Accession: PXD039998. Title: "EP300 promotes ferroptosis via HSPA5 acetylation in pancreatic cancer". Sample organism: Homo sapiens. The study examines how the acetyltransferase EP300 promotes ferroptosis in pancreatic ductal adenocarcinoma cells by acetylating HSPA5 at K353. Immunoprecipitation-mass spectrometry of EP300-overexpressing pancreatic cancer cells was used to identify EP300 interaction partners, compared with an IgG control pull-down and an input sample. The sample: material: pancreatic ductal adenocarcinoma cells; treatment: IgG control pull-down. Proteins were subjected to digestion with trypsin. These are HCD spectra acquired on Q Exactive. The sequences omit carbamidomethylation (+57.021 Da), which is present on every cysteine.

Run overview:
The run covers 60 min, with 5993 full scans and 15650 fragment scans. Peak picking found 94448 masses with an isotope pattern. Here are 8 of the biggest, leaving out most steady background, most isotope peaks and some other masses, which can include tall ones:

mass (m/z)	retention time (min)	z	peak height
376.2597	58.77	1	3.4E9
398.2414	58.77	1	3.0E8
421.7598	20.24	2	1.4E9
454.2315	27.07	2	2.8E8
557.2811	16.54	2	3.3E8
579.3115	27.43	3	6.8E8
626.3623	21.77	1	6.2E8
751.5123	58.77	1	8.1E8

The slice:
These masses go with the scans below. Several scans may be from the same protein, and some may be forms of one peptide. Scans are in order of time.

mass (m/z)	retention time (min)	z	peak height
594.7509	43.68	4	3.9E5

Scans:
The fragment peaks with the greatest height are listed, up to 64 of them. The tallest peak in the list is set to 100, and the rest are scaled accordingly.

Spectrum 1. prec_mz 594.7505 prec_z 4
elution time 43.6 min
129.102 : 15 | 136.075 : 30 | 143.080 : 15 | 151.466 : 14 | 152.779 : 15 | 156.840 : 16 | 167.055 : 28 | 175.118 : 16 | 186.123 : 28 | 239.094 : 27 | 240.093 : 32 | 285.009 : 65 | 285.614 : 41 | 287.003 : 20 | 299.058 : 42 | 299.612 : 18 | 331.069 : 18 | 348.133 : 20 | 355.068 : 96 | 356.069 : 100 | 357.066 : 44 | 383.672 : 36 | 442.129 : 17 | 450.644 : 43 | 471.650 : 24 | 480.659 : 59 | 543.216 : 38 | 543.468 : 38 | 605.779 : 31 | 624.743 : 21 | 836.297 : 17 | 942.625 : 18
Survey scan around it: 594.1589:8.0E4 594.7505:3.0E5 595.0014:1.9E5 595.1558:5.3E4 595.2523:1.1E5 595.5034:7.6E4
Ions assigned: no assignments
Proposed sequence: unknown

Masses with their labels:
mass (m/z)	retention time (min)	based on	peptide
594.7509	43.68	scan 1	unknown